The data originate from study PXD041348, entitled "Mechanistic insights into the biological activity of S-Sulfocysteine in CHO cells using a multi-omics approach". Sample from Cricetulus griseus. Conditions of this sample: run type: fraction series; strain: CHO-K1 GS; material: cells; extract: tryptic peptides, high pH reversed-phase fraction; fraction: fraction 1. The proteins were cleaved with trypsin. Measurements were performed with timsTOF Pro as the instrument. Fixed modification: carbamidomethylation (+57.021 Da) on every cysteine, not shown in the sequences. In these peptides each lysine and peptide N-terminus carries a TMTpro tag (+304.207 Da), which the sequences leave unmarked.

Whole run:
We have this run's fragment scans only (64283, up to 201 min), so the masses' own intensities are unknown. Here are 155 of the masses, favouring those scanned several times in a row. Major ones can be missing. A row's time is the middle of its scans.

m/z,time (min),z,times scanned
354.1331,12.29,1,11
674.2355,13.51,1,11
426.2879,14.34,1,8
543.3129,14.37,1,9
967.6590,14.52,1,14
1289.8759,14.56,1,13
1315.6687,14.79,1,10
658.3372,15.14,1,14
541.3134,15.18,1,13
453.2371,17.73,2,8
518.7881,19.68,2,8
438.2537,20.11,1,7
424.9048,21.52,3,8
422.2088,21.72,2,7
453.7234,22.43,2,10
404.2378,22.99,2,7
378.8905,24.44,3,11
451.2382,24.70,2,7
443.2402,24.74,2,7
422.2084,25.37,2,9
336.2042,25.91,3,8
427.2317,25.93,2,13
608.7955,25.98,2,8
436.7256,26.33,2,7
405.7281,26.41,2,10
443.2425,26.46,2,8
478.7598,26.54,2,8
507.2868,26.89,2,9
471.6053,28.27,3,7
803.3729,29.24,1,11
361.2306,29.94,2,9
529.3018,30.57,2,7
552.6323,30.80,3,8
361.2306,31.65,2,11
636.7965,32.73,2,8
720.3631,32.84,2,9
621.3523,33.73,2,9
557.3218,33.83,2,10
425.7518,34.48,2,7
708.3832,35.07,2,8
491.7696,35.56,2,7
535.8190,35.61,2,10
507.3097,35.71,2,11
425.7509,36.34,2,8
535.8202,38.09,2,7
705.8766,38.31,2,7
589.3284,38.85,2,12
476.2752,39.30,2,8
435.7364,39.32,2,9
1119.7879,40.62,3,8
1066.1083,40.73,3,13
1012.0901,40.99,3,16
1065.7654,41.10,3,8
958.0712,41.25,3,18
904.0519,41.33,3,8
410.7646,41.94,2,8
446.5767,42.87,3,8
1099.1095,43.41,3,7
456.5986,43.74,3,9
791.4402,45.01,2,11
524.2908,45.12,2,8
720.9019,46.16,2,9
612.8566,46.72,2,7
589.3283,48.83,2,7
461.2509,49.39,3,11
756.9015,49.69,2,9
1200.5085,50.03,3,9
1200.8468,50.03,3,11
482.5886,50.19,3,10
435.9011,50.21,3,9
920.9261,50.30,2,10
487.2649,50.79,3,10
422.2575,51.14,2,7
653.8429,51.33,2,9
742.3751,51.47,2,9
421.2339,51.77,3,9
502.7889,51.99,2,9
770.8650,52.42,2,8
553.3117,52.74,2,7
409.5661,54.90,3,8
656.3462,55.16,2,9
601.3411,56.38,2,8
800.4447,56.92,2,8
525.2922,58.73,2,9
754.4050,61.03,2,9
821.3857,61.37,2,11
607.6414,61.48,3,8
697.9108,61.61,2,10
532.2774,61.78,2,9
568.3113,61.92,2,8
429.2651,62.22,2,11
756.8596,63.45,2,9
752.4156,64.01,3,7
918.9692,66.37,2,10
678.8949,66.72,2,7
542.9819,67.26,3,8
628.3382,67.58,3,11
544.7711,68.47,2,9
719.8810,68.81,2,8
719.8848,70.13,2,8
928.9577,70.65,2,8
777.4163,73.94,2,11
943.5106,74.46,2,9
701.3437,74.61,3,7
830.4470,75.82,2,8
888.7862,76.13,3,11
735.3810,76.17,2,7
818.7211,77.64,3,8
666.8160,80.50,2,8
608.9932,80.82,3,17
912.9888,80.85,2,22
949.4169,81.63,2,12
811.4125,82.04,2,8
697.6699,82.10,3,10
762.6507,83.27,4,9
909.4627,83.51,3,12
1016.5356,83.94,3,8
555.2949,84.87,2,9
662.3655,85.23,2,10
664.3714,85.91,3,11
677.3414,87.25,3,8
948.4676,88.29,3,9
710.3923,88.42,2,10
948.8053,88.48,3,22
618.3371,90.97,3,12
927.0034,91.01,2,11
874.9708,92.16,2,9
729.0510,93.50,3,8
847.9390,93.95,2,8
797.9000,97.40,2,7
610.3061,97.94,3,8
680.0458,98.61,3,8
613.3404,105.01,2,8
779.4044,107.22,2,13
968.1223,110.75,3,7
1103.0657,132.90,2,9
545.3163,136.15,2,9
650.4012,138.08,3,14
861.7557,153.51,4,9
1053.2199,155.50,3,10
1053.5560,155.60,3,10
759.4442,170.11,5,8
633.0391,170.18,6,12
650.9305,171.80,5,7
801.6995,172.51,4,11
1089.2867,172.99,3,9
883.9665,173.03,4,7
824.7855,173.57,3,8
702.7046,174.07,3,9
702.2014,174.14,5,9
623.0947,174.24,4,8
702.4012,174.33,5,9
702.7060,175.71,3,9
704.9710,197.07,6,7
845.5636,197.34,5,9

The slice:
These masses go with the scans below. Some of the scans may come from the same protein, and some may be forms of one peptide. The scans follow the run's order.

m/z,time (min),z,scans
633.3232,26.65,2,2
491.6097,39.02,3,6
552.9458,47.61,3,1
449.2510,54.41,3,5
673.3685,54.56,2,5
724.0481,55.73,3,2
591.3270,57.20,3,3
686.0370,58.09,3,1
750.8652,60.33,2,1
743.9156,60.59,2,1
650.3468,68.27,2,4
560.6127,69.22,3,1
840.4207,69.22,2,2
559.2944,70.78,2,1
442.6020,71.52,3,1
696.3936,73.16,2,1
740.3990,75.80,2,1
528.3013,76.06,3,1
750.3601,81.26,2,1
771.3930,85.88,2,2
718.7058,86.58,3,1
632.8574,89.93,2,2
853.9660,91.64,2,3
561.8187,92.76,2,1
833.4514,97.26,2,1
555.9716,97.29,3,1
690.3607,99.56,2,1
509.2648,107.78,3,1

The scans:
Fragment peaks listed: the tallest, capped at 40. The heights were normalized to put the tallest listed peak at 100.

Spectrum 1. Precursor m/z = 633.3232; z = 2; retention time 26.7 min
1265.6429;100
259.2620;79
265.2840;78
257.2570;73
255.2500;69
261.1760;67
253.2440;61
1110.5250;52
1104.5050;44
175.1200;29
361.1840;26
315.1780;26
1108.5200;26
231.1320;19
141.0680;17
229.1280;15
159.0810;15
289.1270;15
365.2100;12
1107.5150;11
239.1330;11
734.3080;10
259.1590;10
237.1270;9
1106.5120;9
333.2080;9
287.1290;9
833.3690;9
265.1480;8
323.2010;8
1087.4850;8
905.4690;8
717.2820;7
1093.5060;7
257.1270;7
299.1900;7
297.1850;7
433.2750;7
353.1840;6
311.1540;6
Proposed peptide: QVGSGGDGER, 0.90
Peaks accounted for:
ion	m/z
y1	175.12
y3	361.18
b1	433.28
y8-NH3	717.28
y8	734.31
b7	905.47
precursor	1265.64

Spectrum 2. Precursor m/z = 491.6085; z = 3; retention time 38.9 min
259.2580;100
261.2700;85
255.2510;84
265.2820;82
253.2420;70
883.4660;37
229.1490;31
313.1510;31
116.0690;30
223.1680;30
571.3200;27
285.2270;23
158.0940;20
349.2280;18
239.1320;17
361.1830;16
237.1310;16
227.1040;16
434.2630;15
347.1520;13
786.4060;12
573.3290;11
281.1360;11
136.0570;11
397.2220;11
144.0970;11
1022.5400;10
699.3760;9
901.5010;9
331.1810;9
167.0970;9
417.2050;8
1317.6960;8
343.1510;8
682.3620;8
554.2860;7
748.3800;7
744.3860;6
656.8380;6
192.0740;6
Proposed peptide: ERPSQPEGLR, 0.99
Peaks accounted for:
ion	m/z
y1-NH3	158.09
b1	434.26
y5-NH3	554.29
y5	571.32
b2-NH3	573.33
y6-NH3	682.36
y6	699.38
y7	786.41
y8	883.47
y9-NH3	1022.54

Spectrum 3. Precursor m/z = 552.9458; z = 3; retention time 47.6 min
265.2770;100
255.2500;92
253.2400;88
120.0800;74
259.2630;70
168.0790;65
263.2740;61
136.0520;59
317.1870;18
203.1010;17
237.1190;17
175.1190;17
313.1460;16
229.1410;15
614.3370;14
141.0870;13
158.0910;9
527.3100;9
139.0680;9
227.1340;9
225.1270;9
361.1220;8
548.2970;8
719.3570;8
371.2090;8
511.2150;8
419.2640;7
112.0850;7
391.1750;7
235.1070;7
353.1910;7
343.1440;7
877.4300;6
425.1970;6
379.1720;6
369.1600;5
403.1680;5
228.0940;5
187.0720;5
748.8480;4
Proposed peptide: GGESEDFSNVRR, 0.55; or another sequence or form, 0.45
Peaks accounted for:
ion	m/z
imm(F)	120.08
y1-NH3	158.09
y1	175.12
b2	419.26
y4-NH3	527.31
b3	548.30
y5-NH3	614.34

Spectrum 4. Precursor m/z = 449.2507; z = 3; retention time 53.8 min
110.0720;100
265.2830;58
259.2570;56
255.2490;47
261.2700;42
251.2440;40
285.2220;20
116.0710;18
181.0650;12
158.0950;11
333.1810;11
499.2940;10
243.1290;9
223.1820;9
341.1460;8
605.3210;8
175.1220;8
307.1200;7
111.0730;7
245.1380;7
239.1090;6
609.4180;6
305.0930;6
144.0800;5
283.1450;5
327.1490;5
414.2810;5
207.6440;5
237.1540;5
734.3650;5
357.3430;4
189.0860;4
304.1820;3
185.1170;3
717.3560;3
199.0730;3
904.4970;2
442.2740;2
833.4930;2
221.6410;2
Proposed peptide: HGIESTLER, 0.98
Peaks accounted for:
ion	m/z
imm(H)	110.07
y1-NH3	158.10
y1	175.12
b1^2	221.64
a1	414.28
b1	442.27
b2	499.29
y5	605.32
y6	734.37

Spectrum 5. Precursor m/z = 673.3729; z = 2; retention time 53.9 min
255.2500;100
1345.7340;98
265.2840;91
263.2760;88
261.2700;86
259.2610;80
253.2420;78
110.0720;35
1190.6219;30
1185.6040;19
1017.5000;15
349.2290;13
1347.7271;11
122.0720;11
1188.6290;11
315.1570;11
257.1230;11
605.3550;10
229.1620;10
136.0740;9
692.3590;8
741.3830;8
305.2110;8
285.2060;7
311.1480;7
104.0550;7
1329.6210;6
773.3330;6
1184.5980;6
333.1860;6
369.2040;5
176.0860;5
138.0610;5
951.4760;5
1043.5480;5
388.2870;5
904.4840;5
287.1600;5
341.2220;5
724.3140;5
Proposed peptide: HGIESTLER, 0.60; or another sequence or form, 0.40
Peaks accounted for:
ion	m/z
imm(H)	110.07
y8	904.48
precursor	1345.73

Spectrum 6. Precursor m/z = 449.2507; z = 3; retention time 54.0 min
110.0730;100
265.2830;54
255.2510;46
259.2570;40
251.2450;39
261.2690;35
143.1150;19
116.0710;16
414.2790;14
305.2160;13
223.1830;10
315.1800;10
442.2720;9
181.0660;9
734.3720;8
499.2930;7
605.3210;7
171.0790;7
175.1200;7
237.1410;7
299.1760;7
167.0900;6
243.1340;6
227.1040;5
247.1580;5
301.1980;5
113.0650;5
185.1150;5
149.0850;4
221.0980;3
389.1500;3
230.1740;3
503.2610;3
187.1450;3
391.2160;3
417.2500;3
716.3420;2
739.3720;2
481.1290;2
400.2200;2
The same precursor as scan 4 and at about the same time. Shared peaks include scan 4's b1, b2, y1, y5 and y6.
Proposed peptide: HGIESTLER, 0.99
Peaks accounted for:
ion	m/z
imm(H)	110.07
y1	175.12
cleaved tag	305.22
y3-NH3	400.22
a1	414.28
y3	417.25
b1	442.27
b2	499.29
y5	605.32
y6	734.37

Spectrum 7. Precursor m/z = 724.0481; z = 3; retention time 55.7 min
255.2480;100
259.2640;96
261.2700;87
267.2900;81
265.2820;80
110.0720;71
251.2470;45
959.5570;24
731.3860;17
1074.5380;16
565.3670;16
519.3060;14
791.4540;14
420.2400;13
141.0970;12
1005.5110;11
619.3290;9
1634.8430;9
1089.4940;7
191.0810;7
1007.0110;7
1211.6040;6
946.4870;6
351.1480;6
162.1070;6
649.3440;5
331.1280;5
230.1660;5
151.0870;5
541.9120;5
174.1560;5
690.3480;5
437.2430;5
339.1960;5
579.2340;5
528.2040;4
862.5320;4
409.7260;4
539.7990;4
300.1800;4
Proposed peptide: DVPDSQQHPAPEKN, 0.99
Peaks accounted for:
ion	m/z
imm(H)	110.07
y3-NH3^2	339.20
b1	420.24
b2	519.31
y7-H2O^2	539.80
y2	565.37
b10^2	690.35
b4	731.39
y4	791.45
b6	946.49
y6	959.56
b7	1074.54
b8	1211.60

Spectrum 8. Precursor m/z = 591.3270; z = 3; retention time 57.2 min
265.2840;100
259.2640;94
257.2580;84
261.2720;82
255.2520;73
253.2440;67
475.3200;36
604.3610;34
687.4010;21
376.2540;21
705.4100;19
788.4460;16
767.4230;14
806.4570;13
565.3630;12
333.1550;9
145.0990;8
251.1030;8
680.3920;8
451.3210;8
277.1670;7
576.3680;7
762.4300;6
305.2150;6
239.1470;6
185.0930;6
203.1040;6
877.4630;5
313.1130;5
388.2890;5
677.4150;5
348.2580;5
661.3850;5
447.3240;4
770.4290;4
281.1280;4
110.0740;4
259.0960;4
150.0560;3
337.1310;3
Proposed peptide: AVETTAQSDNK, 0.99
Peaks accounted for:
ion	m/z
cleaved tag	305.22
a1	348.26
b1	376.25
a2	447.32
y1	451.32
b2	475.32
y2	565.36
a3	576.37
b3	604.36
a4	677.42
y3	680.39
b4-H2O	687.40
b4	705.41
y4	767.42
b5-H2O	788.45
b5	806.46
y5-H2O	877.46

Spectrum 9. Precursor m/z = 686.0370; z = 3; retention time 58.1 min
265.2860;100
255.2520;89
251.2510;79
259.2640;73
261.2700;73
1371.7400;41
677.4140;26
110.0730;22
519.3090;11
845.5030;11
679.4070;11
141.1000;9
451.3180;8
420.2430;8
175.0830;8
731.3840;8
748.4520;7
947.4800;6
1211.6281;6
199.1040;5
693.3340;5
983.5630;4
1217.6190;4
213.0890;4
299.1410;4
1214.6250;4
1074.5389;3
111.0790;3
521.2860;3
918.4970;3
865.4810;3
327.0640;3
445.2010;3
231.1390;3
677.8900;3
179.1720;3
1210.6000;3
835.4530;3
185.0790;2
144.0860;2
Against scan 7, this peptide measures about 114.03 Da lighter. Recurring here: scan 7's b1, b2, b4 and b7. Shifted by that mass: that scan's y4 to 677.41 (y3 here).
Proposed peptide: DVPDSQQHPAPEK, 0.99
Peaks accounted for:
ion	m/z
imm(H)	110.07
b1	420.24
y1	451.32
b2	519.31
y3	677.41
b4	731.38
y4	748.45
y5	845.50
b7	1074.54

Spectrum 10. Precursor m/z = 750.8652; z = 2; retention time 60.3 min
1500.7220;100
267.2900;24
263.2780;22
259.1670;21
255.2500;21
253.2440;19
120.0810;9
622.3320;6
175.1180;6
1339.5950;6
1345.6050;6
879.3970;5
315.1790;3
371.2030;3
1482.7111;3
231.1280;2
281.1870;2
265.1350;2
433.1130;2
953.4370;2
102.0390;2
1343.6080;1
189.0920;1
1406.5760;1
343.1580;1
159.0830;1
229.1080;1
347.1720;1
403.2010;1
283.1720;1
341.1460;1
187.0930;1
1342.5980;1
Proposed peptide: GGESEDFSNVR, 0.90
Peaks accounted for:
ion	m/z
imm(F)	120.08
y1	175.12
y3-NH3	371.20
y5	622.33
b6	879.40
y8	953.44
precursor	1500.72

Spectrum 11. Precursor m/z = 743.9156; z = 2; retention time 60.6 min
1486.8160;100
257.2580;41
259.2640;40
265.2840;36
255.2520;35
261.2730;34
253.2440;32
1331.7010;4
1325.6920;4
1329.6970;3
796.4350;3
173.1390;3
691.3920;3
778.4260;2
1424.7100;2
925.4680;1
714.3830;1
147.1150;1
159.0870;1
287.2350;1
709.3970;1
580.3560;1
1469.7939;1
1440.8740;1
Proposed peptide: GSIESEEK, 0.90
Peaks accounted for:
ion	m/z
y2	580.36
b4	691.39
y3	709.40
b5	778.43
y4	796.44
y5	925.47
precursor	1486.82

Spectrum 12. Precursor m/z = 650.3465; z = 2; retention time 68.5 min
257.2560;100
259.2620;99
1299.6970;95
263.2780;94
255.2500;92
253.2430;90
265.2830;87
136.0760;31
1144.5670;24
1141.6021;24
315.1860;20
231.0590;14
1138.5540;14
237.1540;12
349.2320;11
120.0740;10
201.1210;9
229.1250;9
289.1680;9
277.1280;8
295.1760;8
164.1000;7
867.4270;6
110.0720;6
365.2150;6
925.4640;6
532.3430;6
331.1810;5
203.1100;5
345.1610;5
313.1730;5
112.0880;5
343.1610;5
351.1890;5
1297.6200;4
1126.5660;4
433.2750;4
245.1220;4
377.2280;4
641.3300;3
Proposed peptide: QVYDDISR, 0.90
Peaks accounted for:
ion	m/z
imm(R-NH3)	112.09
imm(Y)	136.08
y2-NH3	245.12
b1	433.28
b2	532.34
precursor-H2O^2	641.33
y7	867.43
b5	925.46

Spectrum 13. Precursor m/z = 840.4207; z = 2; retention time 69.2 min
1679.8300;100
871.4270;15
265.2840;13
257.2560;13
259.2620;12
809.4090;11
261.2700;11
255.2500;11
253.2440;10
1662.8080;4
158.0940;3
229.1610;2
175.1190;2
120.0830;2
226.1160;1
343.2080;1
Proposed peptide: FNQDPQAVDEGR, 0.60; or another sequence or form, 0.40
Peaks accounted for:
ion	m/z
imm(F)	120.08
y1-NH3	158.09
y1	175.12
b4	809.41
y8	871.43
precursor	1679.83

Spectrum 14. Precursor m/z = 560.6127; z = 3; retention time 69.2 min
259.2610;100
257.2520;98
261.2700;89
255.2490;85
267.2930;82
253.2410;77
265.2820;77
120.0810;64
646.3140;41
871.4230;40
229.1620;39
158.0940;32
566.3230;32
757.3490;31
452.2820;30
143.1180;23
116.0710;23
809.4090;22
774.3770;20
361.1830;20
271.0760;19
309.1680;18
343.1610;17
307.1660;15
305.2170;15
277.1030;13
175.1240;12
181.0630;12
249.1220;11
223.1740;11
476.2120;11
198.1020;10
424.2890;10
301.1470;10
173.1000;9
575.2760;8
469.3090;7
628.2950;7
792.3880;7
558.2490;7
Proposed peptide: FNQDPQAVDEGR, 0.99
Peaks accounted for:
ion	m/z
imm(F)	120.08
y1-NH3	158.09
y3	361.18
a1	424.29
b1	452.28
y4	476.21
y5-NH3	558.25
b2	566.32
y5	575.28
y6-H2O	628.30
y6	646.31
y7-NH3	757.35
y7	774.38
b4-NH3	792.39
b4	809.41
y8	871.42

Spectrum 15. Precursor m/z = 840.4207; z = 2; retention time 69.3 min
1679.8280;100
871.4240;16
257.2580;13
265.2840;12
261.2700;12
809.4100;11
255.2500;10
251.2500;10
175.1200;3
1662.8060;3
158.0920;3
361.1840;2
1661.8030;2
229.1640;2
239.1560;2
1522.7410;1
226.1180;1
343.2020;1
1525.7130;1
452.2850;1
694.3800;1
The same neutral mass as scan 14, in a different charge state and at about the same time. Recurring here: scan 14's b1, b4, y3 and y8.
Proposed peptide: FNQDPQAVDEGR, 0.90
Peaks accounted for:
ion	m/z
y1-NH3	158.09
y1	175.12
y3	361.18
b1	452.29
b3	694.38
b4	809.41
y8	871.42
precursor	1679.83

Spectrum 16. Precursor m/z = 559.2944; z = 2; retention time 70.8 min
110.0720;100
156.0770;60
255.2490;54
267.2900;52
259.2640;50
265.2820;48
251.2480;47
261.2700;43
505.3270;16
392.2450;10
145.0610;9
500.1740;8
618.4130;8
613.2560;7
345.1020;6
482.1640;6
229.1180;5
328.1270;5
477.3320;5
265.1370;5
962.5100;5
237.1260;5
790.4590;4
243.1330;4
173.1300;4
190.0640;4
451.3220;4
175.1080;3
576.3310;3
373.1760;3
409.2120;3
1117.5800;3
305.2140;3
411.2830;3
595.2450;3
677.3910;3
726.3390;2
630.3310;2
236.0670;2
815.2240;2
Proposed peptide: SLLGDGDH, 0.99
Peaks accounted for:
ion	m/z
imm(H)	110.07
y1	156.08
cleaved tag	305.21
y3	328.13
int. GDGD	345.10
b1	392.25
a2	477.33
y5-H2O	482.16
y5	500.17
b2	505.33
y6-H2O	595.25
y6	613.26
b3	618.41
y7	726.34
b5	790.46
b7	962.51
precursor	1117.58

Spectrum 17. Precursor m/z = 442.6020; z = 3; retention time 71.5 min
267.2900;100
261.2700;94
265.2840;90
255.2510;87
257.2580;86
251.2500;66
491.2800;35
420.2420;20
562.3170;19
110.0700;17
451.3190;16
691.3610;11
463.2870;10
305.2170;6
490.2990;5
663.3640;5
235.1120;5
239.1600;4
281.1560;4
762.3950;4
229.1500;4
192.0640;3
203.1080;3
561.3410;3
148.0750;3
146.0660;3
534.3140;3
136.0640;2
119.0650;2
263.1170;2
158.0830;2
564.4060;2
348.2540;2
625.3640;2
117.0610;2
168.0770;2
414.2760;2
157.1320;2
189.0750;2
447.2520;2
Proposed peptide: DAAEAIK, 0.99
Peaks accounted for:
ion	m/z
cleaved tag	305.22
b1	420.24
y1	451.32
a2	463.29
b2	491.28
b3	562.32
y2	564.41
a4	663.36
b4	691.36
b5	762.40

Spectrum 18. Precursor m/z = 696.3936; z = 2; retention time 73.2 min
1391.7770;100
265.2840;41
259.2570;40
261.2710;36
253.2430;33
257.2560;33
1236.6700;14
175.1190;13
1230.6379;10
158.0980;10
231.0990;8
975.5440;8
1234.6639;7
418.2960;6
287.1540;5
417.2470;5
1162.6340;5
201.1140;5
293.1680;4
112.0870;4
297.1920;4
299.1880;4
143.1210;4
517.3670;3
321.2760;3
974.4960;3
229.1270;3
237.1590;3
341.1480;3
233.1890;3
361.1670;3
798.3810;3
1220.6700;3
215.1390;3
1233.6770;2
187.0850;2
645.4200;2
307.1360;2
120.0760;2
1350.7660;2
Proposed peptide: IVQQSDLER, 0.90
Peaks accounted for:
ion	m/z
imm(R-NH3)	112.09
y1	175.12
y3	417.25
b1	418.30
b2	517.37
b3	645.42
y8	974.50
b6	975.54
precursor	1391.78

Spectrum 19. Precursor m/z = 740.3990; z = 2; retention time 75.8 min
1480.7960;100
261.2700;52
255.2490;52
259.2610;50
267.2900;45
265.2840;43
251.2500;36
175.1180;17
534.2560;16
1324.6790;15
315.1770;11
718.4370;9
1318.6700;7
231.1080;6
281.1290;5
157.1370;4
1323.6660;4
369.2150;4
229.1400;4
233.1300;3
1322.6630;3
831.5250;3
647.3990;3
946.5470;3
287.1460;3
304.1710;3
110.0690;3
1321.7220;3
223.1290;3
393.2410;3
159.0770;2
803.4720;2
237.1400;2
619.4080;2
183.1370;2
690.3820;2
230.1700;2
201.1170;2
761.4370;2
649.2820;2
Proposed peptide: TQLAIDTEER, 0.80; or another sequence or form, 0.20
Peaks accounted for:
ion	m/z
y1	175.12
y4	534.26
a3	619.41
b3	647.40
y5	649.28
b4	718.44
b5	831.53
b6	946.55

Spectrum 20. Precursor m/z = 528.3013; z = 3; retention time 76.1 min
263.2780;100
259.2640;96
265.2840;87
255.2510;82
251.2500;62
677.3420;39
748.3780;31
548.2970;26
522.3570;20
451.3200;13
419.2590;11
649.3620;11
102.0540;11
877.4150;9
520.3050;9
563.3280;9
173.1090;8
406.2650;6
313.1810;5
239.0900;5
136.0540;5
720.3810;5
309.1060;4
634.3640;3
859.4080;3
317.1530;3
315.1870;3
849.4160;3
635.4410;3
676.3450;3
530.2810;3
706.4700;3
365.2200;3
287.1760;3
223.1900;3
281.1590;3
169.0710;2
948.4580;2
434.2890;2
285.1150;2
Proposed peptide: NEEAEALAK, 0.99
Peaks accounted for:
ion	m/z
imm(E)	102.05
b1	419.26
y1-NH3	434.29
y1	451.32
a2	520.31
y2	522.36
b2	548.30
y3	635.44
b3	677.34
a4	720.38
b4	748.38
b5-H2O	859.41
b5	877.42
b6	948.46

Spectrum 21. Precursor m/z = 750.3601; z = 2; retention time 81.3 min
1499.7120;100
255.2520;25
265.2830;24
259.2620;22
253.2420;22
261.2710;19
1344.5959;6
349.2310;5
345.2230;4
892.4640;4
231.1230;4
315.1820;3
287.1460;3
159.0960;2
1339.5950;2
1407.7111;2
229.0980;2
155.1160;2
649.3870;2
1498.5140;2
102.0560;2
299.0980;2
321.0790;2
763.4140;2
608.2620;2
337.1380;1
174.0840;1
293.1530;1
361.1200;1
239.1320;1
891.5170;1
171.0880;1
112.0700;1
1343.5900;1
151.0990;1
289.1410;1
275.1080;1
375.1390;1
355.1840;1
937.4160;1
Proposed peptide: EESLECLCR, 0.50; or another sequence or form, 0.50
Peaks accounted for:
ion	m/z
imm(E)	102.06
y4	608.26
b4	763.41
b5	892.46
y7	937.42
precursor	1499.71

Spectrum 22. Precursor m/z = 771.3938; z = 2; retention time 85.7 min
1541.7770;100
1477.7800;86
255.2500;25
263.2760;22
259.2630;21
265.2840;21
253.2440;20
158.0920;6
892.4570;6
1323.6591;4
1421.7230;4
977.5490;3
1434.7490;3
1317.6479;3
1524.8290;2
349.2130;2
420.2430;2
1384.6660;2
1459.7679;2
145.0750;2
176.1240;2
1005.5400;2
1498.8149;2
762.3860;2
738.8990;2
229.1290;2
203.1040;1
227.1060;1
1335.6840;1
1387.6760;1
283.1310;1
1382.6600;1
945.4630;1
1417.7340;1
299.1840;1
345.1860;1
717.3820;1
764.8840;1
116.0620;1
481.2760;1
Proposed peptide: DITEEIM(+15.99)SGAR, 0.90
Peaks accounted for:
ion	m/z
y1-NH3	158.09
y2-NH3	229.13
b1	420.24
precursor-H2O^2	762.39
b5	892.46
y9-CH4SO	945.46
a6	977.55
b6	1005.54
precursor	1541.78

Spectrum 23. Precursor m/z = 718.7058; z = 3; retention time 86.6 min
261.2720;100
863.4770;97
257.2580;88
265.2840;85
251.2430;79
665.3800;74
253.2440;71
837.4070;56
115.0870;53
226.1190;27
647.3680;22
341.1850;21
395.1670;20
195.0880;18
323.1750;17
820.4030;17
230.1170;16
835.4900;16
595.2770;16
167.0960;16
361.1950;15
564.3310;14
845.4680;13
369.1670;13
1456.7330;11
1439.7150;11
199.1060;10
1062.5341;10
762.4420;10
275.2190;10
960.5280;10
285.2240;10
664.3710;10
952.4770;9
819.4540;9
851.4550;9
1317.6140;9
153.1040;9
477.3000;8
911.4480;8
Proposed peptide: TASTPTPPQTGGGLEPQPN, 0.90
Peaks accounted for:
ion	m/z
y2	230.12
b2	477.30
b3	564.33
b4-H2O	647.37
b4	665.38
b5	762.44
a6	835.49
b6-H2O	845.47
b6	863.48
b7	960.53

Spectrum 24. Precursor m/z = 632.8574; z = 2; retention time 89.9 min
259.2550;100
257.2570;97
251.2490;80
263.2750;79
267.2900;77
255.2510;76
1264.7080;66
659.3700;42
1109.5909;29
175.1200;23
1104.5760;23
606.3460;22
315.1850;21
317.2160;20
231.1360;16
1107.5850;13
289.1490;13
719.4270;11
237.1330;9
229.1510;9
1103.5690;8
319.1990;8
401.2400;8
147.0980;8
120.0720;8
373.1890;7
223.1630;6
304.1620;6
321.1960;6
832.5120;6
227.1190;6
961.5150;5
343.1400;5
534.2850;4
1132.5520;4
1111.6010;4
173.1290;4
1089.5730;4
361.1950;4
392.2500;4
Proposed peptide: SVDILEER, 0.90
Peaks accounted for:
ion	m/z
y1	175.12
y2	304.16
b1	392.25
b3	606.35
y5	659.37
b4	719.43
b5	832.51
precursor	1264.71

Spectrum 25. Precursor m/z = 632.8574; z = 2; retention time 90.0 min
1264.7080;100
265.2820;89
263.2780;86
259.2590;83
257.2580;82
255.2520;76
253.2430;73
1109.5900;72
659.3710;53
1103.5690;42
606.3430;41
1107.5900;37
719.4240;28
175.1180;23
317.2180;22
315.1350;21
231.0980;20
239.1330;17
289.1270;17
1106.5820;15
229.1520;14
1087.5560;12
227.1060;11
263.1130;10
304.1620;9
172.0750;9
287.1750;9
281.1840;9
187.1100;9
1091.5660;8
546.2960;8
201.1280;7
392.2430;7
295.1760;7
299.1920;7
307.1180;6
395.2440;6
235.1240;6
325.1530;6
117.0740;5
Same precursor as scan 24 and at about the same time. Recurring here: that scan's b1, b3, b4, y1, y2 and y5.
Proposed peptide: SVDILEER, 0.90
Peaks accounted for:
ion	m/z
y1	175.12
y2	304.16
b1	392.24
y4	546.30
b3	606.34
y5	659.37
b4	719.42
precursor	1264.71

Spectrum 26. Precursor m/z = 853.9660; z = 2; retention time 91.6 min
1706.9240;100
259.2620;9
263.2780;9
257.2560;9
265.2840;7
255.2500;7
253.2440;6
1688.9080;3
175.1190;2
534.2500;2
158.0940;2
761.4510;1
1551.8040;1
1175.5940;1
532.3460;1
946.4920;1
Proposed peptide: QVTQLAIDTEER, 0.90
Peaks accounted for:
ion	m/z
y1-NH3	158.09
y1	175.12
b2	532.35
y4	534.25
b4	761.45
y8	946.49
y10	1175.59
precursor	1706.92

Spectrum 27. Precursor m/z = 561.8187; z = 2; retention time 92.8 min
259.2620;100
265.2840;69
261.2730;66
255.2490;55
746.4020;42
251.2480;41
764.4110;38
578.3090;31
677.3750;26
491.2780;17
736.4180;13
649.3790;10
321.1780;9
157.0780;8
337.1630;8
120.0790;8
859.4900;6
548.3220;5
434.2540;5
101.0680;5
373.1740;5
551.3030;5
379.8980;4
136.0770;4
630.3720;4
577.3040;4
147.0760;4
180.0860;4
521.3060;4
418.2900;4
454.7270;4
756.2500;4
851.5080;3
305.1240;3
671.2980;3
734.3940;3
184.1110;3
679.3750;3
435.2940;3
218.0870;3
Proposed peptide: EGSVSIVGA, 0.99
Peaks accounted for:
ion	m/z
y2	147.08
b1	434.25
b2	491.28
b3	578.31
a4	649.38
b4	677.38
a5	736.42
b5-H2O	746.40
b5	764.41
b6-H2O	859.49

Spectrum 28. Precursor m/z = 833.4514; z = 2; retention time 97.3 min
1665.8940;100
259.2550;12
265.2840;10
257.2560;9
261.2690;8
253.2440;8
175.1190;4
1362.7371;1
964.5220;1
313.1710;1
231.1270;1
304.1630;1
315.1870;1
Proposed peptide: SSVSEGILAVDER, 0.90
Peaks accounted for:
ion	m/z
y1	175.12
y2	304.16
b7	964.52
b11	1362.74
precursor	1665.89

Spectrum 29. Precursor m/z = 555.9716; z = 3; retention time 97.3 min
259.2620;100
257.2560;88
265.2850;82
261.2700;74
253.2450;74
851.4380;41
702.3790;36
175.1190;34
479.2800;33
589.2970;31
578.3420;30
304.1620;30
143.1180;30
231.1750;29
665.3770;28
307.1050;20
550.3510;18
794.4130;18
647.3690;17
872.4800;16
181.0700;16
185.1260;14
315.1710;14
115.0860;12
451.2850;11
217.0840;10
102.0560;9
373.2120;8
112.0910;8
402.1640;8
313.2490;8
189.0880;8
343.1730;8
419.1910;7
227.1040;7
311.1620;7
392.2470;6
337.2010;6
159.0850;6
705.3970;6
Proposed peptide: SSVSEGILAVDER, 0.99
Peaks accounted for:
ion	m/z
imm(E)	102.06
y1	175.12
y2	304.16
y6-NH3^2	343.17
b1	392.25
y3-NH3	402.16
y3	419.19
a2	451.29
b2	479.28
a3	550.35
b3	578.34
y5	589.30
b4-H2O	647.37
b4	665.38
y6	702.38
b5	794.41
b6	851.44
y8	872.48

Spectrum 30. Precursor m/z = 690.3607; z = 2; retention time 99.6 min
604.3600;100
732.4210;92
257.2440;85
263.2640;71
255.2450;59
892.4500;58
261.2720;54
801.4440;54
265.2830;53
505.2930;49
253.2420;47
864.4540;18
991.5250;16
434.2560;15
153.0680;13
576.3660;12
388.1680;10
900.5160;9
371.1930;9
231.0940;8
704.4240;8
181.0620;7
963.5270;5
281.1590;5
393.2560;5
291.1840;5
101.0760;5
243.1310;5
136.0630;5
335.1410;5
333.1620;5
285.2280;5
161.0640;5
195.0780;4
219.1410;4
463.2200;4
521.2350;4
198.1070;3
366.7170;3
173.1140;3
Proposed peptide: EAVQCVQEL, 0.98
Peaks accounted for:
ion	m/z
y2-H2O	243.13
y3-H2O	371.19
b1	434.26
b2	505.29
a3	576.37
b3	604.36
a4	704.42
b4	732.42
a5	864.45
b5	892.45
a6	963.53
b6	991.53

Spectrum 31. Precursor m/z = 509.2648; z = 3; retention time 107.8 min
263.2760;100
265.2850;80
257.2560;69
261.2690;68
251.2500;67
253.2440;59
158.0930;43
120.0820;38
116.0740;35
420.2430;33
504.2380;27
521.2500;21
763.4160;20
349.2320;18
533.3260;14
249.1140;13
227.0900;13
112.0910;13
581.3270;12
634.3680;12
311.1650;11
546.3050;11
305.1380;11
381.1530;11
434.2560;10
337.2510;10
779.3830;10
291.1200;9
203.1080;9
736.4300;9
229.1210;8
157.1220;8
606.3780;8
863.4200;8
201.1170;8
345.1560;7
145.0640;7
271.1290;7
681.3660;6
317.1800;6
Proposed peptide: DITEEIMSGAR, 0.95
Peaks accounted for:
ion	m/z
y1-NH3	158.09
b1	420.24
y5	521.25
b2	533.33
a3	606.38
b3	634.37
b4	763.42

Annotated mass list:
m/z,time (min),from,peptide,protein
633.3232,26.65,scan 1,QVGSGGDGER,ATP-dependent zinc metalloprotease YME1L1 (G3HT37)
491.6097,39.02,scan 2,ERPSQPEGLR,Eif4g1
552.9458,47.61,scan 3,GGESEDFSNVRR (uncertain),"ATP-dependent zinc metalloprotease YME1L1 (G3HT37), if the peptide is right"
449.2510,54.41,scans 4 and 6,HGIESTLER,Eif4g1
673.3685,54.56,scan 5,HGIESTLER (uncertain),"Eif4g1, if the peptide is right"
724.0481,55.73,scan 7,DVPDSQQHPAPEKN,Brd4
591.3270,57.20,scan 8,AVETTAQSDNK,Atp6v1a
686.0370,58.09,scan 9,DVPDSQQHPAPEK,Brd4
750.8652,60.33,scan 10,GGESEDFSNVR,ATP-dependent zinc metalloprotease YME1L1 (G3HT37)
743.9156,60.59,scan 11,GSIESEEK,Ate1
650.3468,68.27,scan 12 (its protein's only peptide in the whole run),QVYDDISR,Sra1 (rests on one peptide)
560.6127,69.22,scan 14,FNQDPQAVDEGR,Ate1
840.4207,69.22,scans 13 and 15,FNQDPQAVDEGR,Ate1
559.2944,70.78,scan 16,SLLGDGDH,Isoamyl acetate-hydrolyzing esterase 1 homolog (G3IHH9)
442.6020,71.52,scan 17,DAAEAIK,Idh1
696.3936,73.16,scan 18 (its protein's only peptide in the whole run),IVQQSDLER,Alg2 (rests on one peptide)
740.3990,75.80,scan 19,TQLAIDTEER (uncertain),"Eif4g1, if the peptide is right"
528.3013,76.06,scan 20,NEEAEALAK,Rab23
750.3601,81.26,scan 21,EESLECLCR (only a guess),"Eif4g1, if the peptide is right"
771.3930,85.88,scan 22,DITEEIM(+15.99)SGAR,Eif4g1
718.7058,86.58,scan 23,TASTPTPPQTGGGLEPQPN,Eif4g1
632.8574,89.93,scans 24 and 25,SVDILEER,Isoamyl acetate-hydrolyzing esterase 1 homolog (G3IHH9)
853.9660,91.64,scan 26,QVTQLAIDTEER,Eif4g1
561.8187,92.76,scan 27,EGSVSIVGA,Atp6v1a
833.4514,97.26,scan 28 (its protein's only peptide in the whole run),SSVSEGILAVDER,Cog2 (rests on one peptide)
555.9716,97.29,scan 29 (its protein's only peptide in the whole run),SSVSEGILAVDER,Cog2 (rests on one peptide)
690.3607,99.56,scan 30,EAVQCVQEL,Eif4g1
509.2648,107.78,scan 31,DITEEIMSGAR,Eif4g1

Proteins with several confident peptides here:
- Scans 1 and 10: 2 peptides of ATP-dependent zinc metalloprotease YME1L1 (I79_014051, G3HT37). These scans cover residues 510-520 and 538-547 of its 989 residues. Scan 3 may belong here too.
- Scans 2, 4, 6, 22, 23, 26, 30 and 31: 6 peptides of Eukaryotic translation initiation factor 4, gamma 1 (Eif4g1, A0A8C2QPL5). These scans cover residues 198-227, 780-791, 1194-1203, 1257-1265 and 1277-1285 of its 1596 residues. Scans 5, 19 and 21 may belong here too.
- Scans 7 and 9: 2 peptides of LOW QUALITY PROTEIN: bromodomain-containing protein 4 isoform X2 (Brd4, A0A9J7G3N3). These scans cover residues 335-348 of its 1404 residues.
- Scans 8 and 27: 2 peptides of V-type proton ATPase catalytic subunit A (Atp6v1a, G3H066). These scans cover residues 401-409 and 554-564 of its 617 residues.
- Scans 11, 14 and 15: 2 peptides of Arginyl-tRNA--protein transferase 1 (Ate1, A0A8C2MA08). These scans cover residues 149-156 and 497-508 of its 563 residues. Scan 13 may belong here too.
- Scans 16, 24 and 25: 2 peptides of Isoamyl acetate-hydrolyzing esterase 1 homolog (I79_023269, G3IHH9). These scans cover residues 151-158 and 273-280 of its 280 residues.